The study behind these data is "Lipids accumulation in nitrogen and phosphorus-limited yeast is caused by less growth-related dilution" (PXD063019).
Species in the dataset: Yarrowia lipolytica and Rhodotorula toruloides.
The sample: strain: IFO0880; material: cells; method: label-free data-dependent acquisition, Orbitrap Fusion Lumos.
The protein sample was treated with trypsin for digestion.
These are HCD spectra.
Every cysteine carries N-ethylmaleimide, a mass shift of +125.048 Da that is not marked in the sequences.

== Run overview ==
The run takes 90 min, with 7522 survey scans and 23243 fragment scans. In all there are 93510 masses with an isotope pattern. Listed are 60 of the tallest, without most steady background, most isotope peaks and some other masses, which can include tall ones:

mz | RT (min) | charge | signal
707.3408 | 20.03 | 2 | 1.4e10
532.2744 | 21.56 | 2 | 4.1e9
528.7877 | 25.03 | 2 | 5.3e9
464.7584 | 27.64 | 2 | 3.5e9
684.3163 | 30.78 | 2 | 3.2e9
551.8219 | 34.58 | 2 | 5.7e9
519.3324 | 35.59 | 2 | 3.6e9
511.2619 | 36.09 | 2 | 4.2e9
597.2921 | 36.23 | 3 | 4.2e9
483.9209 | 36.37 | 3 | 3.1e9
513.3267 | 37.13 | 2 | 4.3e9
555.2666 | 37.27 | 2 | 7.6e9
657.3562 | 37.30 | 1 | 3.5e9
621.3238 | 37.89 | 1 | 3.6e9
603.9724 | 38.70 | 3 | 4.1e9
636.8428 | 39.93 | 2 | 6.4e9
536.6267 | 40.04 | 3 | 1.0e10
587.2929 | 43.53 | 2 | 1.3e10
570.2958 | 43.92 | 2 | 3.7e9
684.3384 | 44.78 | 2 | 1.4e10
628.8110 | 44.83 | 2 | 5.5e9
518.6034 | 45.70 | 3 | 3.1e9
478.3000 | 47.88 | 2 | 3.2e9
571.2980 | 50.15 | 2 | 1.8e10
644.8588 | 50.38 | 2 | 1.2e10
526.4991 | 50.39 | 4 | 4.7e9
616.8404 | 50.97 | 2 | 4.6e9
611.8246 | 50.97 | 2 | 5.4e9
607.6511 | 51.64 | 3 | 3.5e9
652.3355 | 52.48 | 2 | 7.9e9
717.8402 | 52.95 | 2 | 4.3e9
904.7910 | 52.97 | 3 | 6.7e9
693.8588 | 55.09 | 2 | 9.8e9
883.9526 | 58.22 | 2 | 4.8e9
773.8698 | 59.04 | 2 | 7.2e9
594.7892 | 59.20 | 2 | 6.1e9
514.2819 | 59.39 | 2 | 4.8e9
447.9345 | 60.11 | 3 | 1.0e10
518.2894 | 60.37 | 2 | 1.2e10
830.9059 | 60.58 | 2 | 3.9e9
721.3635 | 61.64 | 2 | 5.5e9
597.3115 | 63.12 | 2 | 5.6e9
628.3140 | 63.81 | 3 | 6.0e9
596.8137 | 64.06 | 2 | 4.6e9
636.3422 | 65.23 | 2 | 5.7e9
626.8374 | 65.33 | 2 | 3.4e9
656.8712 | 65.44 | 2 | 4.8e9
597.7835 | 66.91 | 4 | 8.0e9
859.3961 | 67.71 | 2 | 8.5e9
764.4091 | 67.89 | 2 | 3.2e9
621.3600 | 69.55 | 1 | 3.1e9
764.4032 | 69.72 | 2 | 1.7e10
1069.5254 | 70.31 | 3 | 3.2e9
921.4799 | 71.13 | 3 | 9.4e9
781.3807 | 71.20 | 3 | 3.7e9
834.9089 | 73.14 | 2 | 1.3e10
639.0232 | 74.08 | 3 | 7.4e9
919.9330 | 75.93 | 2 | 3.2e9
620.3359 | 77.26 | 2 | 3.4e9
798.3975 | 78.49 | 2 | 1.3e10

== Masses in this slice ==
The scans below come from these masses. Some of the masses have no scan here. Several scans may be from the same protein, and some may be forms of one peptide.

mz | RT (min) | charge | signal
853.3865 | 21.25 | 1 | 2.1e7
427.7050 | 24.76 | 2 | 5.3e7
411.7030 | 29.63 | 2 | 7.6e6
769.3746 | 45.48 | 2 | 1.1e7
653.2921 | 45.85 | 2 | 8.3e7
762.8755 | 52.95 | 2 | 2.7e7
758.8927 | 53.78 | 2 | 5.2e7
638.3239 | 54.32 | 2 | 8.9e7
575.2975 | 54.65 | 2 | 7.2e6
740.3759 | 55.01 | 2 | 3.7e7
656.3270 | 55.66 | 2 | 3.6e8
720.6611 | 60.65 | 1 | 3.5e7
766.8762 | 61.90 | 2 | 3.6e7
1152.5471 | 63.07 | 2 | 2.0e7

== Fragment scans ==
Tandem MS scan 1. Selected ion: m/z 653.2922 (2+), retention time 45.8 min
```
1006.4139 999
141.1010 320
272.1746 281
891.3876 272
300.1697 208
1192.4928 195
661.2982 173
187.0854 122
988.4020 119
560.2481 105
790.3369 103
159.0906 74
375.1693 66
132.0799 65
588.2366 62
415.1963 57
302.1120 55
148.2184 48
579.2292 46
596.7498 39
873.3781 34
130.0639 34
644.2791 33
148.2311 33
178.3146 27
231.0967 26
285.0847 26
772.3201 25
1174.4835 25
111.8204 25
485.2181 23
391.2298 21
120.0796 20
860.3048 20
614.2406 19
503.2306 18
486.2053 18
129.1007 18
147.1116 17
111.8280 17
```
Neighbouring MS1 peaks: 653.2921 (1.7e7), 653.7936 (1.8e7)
Best hit: LWDTETGQCK, very high
Protein: Pre-mRNA-processing factor 17 (FGENESH: predicted gene_10.216, A0A0K3CKP2)
Fragment ions:
1006.4139  y8+
272.1746  a2+
891.3876  y7+
300.1697  b2+
1192.4928  y9+
661.2982  y5+
988.4020  y8-H2O+
560.2481  y4+
790.3369  y6+
159.0906  imm W
375.1693  y2+
588.2366  y9-NH3++
415.1963  b3+
302.1120  int. WD
596.7498  y9++
873.3781  y7-H2O+
644.2791  p-H2O++
231.0967  int. TE
772.3201  y6-H2O+
1174.4835  y9-H2O+
485.2181  y3-H2O+
503.2306  y3+
486.2053  y3-NH3+
129.1007  y1-H2O+
147.1116  y1+

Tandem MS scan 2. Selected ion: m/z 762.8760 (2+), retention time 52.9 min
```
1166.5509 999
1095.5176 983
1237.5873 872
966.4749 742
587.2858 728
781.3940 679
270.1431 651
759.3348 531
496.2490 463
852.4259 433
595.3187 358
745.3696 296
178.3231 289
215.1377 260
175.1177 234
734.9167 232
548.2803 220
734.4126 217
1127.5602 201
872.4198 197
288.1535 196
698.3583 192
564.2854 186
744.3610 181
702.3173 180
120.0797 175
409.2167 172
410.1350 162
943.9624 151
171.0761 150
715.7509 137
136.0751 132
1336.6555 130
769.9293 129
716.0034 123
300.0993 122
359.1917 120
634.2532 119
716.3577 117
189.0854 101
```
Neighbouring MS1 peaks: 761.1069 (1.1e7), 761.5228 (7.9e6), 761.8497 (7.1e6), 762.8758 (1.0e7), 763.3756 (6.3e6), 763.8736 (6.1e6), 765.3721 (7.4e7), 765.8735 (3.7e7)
Best hit: STVAAENAWVSAYR, very high
Protein: FGENESH: predicted gene_4.104 protein (FGENESH: predicted gene_4.104, A0A0K3CD05)
Fragment ions:
1166.5509  y10+
1095.5176  y9+
1237.5873  y11+
966.4749  y8+
781.3940  y6+
270.1431  b3-H2O+
496.2490  y4+
852.4259  y7+
595.3187  y5+
175.1177  y1+
288.1535  b3+
409.2167  y3+
171.0761  b2-H2O+
136.0751  imm Y
1336.6555  y12+
359.1917  b4+
189.0854  b2+

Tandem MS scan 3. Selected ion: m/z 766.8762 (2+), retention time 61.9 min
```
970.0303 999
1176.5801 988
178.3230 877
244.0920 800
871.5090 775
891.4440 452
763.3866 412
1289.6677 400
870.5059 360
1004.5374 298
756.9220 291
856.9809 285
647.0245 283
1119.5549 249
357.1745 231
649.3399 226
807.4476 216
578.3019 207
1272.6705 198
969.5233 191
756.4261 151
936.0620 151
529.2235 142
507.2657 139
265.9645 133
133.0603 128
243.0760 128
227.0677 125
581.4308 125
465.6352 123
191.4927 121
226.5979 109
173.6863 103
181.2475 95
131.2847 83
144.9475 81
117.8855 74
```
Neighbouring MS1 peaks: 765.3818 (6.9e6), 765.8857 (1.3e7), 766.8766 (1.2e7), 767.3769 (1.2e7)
Best hit: DQLGDLQNAANFAR, very high
Protein: BY PROTMAP: gi|472580417|gb|EMS18221.1| kinesin family member 11 [Rhodosporidium toruloides NP11] gi|647403675|emb|CDR49759.1| RHTO0S32e00254g1_1 [Rhodosporidium toruloides] (FGENESH: predicted gene_16.23, A0A0K3CV08)
Fragment ions:
1176.5801  y11+
244.0920  b2+
891.4440  y8+
763.3866  y7+
1289.6677  y12+
1004.5374  y9+
1119.5549  y10+
357.1745  b3+
649.3399  y6+
578.3019  y5+
529.2235  b5+
507.2657  y4+
227.0677  b2-NH3+

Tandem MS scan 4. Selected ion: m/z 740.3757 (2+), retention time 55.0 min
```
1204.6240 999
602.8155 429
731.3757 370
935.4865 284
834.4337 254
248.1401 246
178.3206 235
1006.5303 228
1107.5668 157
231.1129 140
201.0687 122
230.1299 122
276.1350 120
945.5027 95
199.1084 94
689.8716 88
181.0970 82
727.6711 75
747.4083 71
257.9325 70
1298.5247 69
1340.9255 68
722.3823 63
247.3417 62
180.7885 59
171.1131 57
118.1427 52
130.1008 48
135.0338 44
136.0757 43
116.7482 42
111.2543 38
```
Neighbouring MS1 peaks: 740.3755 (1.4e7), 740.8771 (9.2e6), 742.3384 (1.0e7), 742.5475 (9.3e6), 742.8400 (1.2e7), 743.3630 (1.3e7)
Best hit: QFPTATSGDLSSLR, high
Protein: Putative ribonuclease III (FGENESH: predicted gene_8.154, A0A0K3CHL5)
Fragment ions:
1204.6240  y12+
602.8155  y12++
731.3757  p-H2O++
935.4865  y9+
834.4337  y8+
248.1401  a2+
1006.5303  y10+
1107.5668  y11+
276.1350  b2+
199.1084  int. PT
181.0970  int. PT-H2O
747.4083  y7+
171.1131  int. PT-CO

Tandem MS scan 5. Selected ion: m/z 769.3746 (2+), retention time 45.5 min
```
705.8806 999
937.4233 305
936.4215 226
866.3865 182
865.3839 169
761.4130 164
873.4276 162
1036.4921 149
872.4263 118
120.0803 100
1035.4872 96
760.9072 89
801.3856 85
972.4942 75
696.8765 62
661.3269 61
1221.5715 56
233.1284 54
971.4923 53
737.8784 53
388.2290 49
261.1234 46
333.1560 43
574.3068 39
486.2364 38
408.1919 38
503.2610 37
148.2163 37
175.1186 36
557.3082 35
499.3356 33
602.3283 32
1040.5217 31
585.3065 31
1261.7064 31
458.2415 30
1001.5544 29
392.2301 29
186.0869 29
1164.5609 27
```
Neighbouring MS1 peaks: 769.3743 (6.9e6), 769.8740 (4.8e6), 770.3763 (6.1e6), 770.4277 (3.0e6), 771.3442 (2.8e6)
Best hit: LGFGQVAGM(+15.99)SGEAAAR, high
Protein: Arf-GAP domain-containing protein (AAT19DRAFT_9902, A0A2T0A198)
Fragment ions:
936.4215  y10+
866.3865  y9+ iso1
865.3839  y9+
872.4263  y10-CH4SO+
120.0803  imm F
1035.4872  y11+
801.3856  y9-CH4SO+
661.3269  y7+
971.4923  y11-CH4SO+
388.2290  y4+
333.1560  int. FGQ
486.2364  b5-NH3+
503.2610  b5+
175.1186  y1+
602.3283  b6+
585.3065  b6-NH3+

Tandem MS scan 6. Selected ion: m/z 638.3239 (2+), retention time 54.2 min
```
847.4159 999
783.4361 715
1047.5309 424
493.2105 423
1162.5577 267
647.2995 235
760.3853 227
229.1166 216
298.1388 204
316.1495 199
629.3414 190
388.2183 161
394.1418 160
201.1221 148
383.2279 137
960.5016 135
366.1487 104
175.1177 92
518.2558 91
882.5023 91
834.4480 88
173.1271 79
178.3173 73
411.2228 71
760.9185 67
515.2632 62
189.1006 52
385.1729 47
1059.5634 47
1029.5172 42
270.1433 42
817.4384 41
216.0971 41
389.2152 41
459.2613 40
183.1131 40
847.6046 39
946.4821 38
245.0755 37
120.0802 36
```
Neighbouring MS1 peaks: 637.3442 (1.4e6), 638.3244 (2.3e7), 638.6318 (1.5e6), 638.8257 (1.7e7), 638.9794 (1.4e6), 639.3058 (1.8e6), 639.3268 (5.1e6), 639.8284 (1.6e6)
Best hit: IDSISLEEVDR, very high
Protein: Developmentally regulated GTP-binding protein 2 (Rt10032_c18g6076, A0A511KNW3)
Fragment ions:
847.4159  y7+
1047.5309  y9+
1162.5577  y10+
647.2995  y5+
760.3853  y6+
229.1166  b2+
298.1388  b3-H2O+
316.1495  b3+
629.3414  b6+
201.1221  a2+
960.5016  y8+
175.1177  y1+
518.2558  y4+
411.2228  b4-H2O+
515.2632  y9-H2O++
1029.5172  y9-H2O+
389.2152  y3+

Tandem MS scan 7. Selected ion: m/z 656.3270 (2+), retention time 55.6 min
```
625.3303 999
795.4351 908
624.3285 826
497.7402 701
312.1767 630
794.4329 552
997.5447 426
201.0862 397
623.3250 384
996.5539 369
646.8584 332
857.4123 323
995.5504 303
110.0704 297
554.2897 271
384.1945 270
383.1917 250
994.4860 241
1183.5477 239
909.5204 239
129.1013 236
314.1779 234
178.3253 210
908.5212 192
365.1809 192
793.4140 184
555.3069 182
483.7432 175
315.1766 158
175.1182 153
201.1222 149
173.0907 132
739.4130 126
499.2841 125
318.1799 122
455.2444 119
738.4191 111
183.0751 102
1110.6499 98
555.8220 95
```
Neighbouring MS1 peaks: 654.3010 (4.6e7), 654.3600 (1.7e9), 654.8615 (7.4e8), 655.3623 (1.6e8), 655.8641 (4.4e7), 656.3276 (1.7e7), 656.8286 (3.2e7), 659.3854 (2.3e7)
Best hit: no peptide assigned

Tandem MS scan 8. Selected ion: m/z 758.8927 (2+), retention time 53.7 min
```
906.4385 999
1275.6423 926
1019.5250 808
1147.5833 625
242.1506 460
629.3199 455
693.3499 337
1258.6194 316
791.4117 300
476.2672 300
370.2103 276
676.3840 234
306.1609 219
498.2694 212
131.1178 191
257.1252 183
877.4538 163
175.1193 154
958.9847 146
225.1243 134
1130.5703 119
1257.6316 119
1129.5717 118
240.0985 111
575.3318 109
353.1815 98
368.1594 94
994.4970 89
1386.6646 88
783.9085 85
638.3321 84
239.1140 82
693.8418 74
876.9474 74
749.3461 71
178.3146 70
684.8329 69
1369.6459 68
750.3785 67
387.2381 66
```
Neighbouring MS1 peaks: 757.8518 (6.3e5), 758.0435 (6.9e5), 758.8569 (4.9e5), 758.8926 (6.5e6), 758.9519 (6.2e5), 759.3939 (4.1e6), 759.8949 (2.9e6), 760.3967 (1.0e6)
Best hit: IQQQIDDTVGIMR, very high
Protein: ABC efflux transporter (Rt10032_c12g4917, A0A511KKJ5)
Fragment ions:
906.4385  y8+
1275.6423  y11+
1019.5250  y9+
1147.5833  y10+
242.1506  b2+
629.3199  y11-H2O++
693.3499  y12-H2O++
1258.6194  y11-NH3+
791.4117  y7+
476.2672  y4+
370.2103  b3+
676.3840  y6+
306.1609  y2+
498.2694  b4+
257.1252  int. QQ
175.1193  y1+
225.1243  b2-NH3+
1130.5703  y10-H2O+ iso1
1257.6316  y11-H2O+
1129.5717  y10-H2O+
575.3318  y5+
353.1815  b3-NH3+
1386.6646  y12-NH3+
693.8418  y12-NH3++
750.3785  p-NH3++

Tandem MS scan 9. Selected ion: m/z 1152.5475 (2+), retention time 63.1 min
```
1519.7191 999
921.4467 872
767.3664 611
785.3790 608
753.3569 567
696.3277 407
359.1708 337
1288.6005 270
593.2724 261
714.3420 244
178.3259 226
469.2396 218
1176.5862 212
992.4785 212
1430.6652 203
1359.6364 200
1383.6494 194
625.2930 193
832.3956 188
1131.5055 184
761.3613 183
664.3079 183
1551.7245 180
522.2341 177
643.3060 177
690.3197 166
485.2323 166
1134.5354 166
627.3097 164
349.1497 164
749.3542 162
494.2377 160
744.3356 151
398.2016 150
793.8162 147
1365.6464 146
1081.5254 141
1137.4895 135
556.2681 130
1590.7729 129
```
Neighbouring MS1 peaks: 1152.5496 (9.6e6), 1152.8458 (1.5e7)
Best hit: no peptide assigned

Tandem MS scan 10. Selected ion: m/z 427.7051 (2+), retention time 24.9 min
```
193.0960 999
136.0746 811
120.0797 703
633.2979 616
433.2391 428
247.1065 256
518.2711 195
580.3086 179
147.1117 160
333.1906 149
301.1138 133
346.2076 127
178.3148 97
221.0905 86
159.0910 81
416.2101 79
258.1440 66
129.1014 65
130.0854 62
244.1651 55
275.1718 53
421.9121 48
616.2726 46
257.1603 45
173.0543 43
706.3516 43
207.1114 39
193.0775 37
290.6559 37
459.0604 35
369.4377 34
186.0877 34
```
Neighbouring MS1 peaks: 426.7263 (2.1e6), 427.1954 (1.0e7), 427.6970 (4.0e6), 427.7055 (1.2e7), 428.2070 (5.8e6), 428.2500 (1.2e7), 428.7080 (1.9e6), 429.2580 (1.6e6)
Best hit: no confident match

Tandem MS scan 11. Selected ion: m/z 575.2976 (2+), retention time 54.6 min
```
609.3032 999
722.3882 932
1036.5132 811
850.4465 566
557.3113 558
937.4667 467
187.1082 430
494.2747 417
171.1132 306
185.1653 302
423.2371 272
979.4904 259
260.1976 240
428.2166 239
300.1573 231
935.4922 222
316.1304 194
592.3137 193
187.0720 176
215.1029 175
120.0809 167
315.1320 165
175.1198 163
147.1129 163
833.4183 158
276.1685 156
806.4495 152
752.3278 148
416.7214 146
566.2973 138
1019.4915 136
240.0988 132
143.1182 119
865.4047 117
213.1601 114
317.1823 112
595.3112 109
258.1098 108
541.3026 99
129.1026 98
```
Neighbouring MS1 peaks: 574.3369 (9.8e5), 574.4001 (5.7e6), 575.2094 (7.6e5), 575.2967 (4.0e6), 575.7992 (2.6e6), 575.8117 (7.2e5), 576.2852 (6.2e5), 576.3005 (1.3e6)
Best hit: LGEQLDAFTR, very high
Protein: BY PROTMAP: gi|472580417|gb|EMS18221.1| kinesin family member 11 [Rhodosporidium toruloides NP11] gi|647403675|emb|CDR49759.1| RHTO0S32e00254g1_1 [Rhodosporidium toruloides] (FGENESH: predicted gene_16.23, A0A0K3CV08)
Fragment ions:
609.3032  y5+
722.3882  y6+
1036.5132  y9+
850.4465  y7+
494.2747  y4+
171.1132  b2+
423.2371  y3+
979.4904  y8+
428.2166  b4+
300.1573  b3+
187.0720  int. GE
120.0809  imm F
315.1320  int. GEQ
175.1198  y1+
833.4183  y7-NH3+
276.1685  y2+
416.7214  y7-H2O++
566.2973  p-H2O++
1019.4915  y9-NH3+
240.0988  int. EQ-H2O
143.1182  a2+
258.1098  int. EQ
541.3026  b5+

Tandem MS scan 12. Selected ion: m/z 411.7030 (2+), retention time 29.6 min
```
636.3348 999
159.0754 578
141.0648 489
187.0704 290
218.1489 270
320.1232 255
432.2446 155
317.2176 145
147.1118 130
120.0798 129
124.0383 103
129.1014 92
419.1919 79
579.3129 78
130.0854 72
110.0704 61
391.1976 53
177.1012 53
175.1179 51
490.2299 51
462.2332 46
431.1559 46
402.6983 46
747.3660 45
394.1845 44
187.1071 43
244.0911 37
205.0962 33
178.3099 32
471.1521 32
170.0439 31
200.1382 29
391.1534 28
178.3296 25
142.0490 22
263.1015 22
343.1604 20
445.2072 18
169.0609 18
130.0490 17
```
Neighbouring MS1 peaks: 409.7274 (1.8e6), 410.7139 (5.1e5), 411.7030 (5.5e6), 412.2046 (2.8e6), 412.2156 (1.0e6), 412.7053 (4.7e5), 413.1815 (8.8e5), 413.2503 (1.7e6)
Best hit: GEGFDVAK, very high
Protein: Developmentally regulated GTP-binding protein 2 (Rt10032_c18g6076, A0A511KNW3)
Fragment ions:
636.3348  y6+
159.0754  a2+
187.0704  b2+
218.1489  y2+
320.1232  int. GFD
432.2446  y4+
317.2176  y3+
147.1118  y1+
120.0798  imm F
129.1014  y1-H2O+
419.1919  int. GFDV
579.3129  y5+
130.0854  y1-NH3+
177.1012  int. GF-CO
402.6983  p-H2O++
747.3660  y7-H2O+
244.0911  b3+
205.0962  int. GF
200.1382  y2-H2O+
391.1534  b4+
263.1015  int. FD
169.0609  b2-H2O+

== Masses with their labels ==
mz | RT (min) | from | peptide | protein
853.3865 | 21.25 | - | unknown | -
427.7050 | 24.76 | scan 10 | unknown | -
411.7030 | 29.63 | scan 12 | GEGFDVAK | Developmentally regulated GTP-binding protein 2 (A0A511KNW3)
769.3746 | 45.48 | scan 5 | LGFGQVAGM(+15.99)SGEAAAR | Arf-GAP domain-containing protein (A0A2T0A198)
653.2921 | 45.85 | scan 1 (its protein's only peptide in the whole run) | LWDTETGQCK | Pre-mRNA-processing factor 17 (A0A0K3CKP2) (rests on one peptide)
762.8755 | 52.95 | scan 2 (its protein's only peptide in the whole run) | STVAAENAWVSAYR | FGENESH: predicted gene_4.104 protein (A0A0K3CD05) (rests on one peptide)
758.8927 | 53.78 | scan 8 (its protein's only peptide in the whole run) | IQQQIDDTVGIMR | ABC efflux transporter (A0A511KKJ5) (rests on one peptide)
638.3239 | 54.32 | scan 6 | IDSISLEEVDR | Developmentally regulated GTP-binding protein 2 (A0A511KNW3)
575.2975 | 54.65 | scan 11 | LGEQLDAFTR | BY PROTMAP: gi|472580417|gb|EMS18221.1| kinesin family member 11 [Rhodosporidium toruloides NP11] gi|647403675|emb|CDR49759.1| RHTO0S32e00254g1_1 [Rhodosporidium toruloides] (A0A0K3CV08)
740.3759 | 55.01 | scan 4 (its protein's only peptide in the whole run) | QFPTATSGDLSSLR | Putative ribonuclease III (A0A0K3CHL5) (rests on one peptide)
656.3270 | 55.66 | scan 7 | unknown | -
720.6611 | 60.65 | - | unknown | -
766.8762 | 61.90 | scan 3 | DQLGDLQNAANFAR | BY PROTMAP: gi|472580417|gb|EMS18221.1| kinesin family member 11 [Rhodosporidium toruloides NP11] gi|647403675|emb|CDR49759.1| RHTO0S32e00254g1_1 [Rhodosporidium toruloides] (A0A0K3CV08)
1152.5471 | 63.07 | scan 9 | unknown | -

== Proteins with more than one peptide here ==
- Scans 3 and 11: 2 peptides of BY PROTMAP: gi|472580417|gb|EMS18221.1| kinesin family member 11 [Rhodosporidium toruloides NP11] gi|647403675|emb|CDR49759.1| RHTO0S32e00254g1_1 [Rhodosporidium toruloides] (FGENESH: predicted gene_16.23, A0A0K3CV08). These scans cover residues 654-663 and 924-937 of its 1162 residues.
- Scans 6 and 12: 2 peptides of Developmentally regulated GTP-binding protein 2 (Rt10032_c18g6076, A0A511KNW3). These scans cover residues 53-60 and 272-282 of its 391 residues.